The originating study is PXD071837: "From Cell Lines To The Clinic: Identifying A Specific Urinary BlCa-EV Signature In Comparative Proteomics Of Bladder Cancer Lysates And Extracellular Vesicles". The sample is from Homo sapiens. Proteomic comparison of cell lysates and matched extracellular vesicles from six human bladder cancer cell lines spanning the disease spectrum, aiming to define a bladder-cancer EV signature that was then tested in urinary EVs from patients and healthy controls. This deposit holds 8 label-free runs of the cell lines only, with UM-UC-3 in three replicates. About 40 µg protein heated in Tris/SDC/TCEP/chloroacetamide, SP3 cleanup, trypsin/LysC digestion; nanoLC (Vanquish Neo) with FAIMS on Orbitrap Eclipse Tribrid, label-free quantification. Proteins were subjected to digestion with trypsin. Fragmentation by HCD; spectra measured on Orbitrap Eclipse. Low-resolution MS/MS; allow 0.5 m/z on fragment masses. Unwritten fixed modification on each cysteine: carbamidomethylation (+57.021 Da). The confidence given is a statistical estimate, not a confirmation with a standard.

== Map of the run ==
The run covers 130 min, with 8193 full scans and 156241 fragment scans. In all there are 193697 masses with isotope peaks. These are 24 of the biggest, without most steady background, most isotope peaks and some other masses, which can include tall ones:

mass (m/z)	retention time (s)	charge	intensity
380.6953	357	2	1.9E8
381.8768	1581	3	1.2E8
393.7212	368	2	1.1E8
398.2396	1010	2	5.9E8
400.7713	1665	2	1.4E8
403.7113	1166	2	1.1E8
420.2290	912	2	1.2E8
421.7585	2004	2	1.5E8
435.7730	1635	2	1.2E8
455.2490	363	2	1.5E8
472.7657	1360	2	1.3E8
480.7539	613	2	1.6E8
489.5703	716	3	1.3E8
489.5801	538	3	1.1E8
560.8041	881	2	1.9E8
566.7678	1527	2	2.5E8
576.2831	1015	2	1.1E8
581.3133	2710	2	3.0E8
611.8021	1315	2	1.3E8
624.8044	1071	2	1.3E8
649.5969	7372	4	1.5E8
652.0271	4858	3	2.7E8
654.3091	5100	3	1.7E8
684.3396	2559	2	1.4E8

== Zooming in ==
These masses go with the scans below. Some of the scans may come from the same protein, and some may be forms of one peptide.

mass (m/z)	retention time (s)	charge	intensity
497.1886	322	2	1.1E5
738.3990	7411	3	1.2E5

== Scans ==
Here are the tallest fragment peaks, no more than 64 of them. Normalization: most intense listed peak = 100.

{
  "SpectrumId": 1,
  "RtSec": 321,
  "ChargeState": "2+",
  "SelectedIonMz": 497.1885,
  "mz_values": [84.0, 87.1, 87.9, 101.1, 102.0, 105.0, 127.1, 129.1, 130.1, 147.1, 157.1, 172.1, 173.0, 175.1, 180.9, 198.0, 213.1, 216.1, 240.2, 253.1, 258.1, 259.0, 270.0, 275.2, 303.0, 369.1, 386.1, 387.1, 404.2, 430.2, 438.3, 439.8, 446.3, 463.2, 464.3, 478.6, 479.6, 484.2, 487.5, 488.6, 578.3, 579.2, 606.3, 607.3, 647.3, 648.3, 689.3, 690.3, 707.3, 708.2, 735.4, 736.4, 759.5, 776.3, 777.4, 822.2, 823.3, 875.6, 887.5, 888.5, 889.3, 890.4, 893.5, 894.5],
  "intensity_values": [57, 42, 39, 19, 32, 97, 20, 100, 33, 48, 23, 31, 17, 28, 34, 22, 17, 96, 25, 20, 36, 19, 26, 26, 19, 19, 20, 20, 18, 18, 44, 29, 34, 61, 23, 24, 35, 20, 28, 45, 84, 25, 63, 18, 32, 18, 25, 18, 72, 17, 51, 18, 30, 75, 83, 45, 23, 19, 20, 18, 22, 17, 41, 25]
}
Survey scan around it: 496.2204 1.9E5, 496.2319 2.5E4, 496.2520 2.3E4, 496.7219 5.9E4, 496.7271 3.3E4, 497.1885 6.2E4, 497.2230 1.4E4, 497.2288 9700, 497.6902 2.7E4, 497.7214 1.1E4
Peptide: NGDEDCQR (prob. 99%)
Source protein: La-related protein 1 (LARP1, Q6PKG0)
Fragment ions: 87.1 (a1); 157.1 (y1-18); 172.1 (b2); 175.1 (y1); 270.0 (b3-17); 303.0 (y2); 463.2 (y3); 464.3 (y3+i); 488.6 (p-18(2+)); 578.3 (y4); 579.2 (y4+i); 689.3 (y5-18); 707.3 (y5); 708.2 (y5+i); 822.2 (y6); 823.3 (y6+i)

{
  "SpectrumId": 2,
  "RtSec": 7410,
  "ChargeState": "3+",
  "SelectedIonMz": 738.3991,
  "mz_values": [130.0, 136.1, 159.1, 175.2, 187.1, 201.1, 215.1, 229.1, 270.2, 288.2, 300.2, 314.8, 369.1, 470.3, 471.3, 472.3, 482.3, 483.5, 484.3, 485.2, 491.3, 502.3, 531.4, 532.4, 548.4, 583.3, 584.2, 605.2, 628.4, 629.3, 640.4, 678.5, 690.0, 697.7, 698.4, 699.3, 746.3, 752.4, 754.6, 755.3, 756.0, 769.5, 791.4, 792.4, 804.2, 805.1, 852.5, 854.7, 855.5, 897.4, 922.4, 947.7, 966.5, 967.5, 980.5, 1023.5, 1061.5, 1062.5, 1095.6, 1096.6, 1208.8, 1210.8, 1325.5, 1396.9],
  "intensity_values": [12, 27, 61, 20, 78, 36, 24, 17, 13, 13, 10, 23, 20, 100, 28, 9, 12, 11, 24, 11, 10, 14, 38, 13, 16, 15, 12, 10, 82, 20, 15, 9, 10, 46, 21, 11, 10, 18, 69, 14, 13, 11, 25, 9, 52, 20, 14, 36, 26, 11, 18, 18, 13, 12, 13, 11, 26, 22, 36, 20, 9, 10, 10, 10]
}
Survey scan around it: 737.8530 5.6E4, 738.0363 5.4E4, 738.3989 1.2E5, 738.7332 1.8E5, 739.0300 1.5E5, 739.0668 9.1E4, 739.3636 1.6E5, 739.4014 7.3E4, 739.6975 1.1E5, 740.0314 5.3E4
Peptide: SAVLQEARIFNETPINPRR selected as M+2 (prob. 30%); or SAVLQ[Deamidated]EARIFNETPINPRR selected as M+1 (prob. 30%); or SAVLQEARIFN[Deamidated]ETPINPRR selected as M+1 (prob. 15%)
Either deamidation, or the instrument picked a heavier isotope.
Source protein: Coatomer subunit gamma-2 (COPG2, Q9UBF2), if the peptide is right
Fragment ions for the first candidate: 159.1 (b2); 175.2 (y1); 482.3 (b5-17); 628.4 (b6); 629.3 (b6+i); 752.4 (y6)

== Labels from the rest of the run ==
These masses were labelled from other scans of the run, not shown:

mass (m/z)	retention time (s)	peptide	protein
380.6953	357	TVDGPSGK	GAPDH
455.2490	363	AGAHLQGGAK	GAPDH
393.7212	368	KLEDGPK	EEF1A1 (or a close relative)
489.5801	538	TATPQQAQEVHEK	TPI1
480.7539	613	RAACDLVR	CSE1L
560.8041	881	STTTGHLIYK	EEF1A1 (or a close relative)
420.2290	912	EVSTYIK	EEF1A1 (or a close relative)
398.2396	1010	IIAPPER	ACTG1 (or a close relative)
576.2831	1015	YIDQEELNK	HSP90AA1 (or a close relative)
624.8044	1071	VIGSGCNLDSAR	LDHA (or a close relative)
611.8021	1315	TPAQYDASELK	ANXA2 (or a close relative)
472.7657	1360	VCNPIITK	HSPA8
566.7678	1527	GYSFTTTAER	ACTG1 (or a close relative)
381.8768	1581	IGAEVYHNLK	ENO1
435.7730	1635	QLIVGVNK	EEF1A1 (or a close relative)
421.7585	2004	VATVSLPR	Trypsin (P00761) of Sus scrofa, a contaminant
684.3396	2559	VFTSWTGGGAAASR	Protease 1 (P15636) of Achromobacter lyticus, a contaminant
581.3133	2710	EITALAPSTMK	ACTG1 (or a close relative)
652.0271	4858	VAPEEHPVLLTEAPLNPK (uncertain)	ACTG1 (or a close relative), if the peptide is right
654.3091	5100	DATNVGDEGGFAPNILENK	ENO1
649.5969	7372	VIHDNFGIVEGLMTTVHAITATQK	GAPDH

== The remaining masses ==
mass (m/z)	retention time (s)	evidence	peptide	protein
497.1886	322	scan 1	NGDEDCQR	LARP1
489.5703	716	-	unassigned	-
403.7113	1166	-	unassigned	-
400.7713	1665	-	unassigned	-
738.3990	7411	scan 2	SAVLQEARIFNETPINPRR selected as M+2 (only a guess)	COPG2, if the peptide is right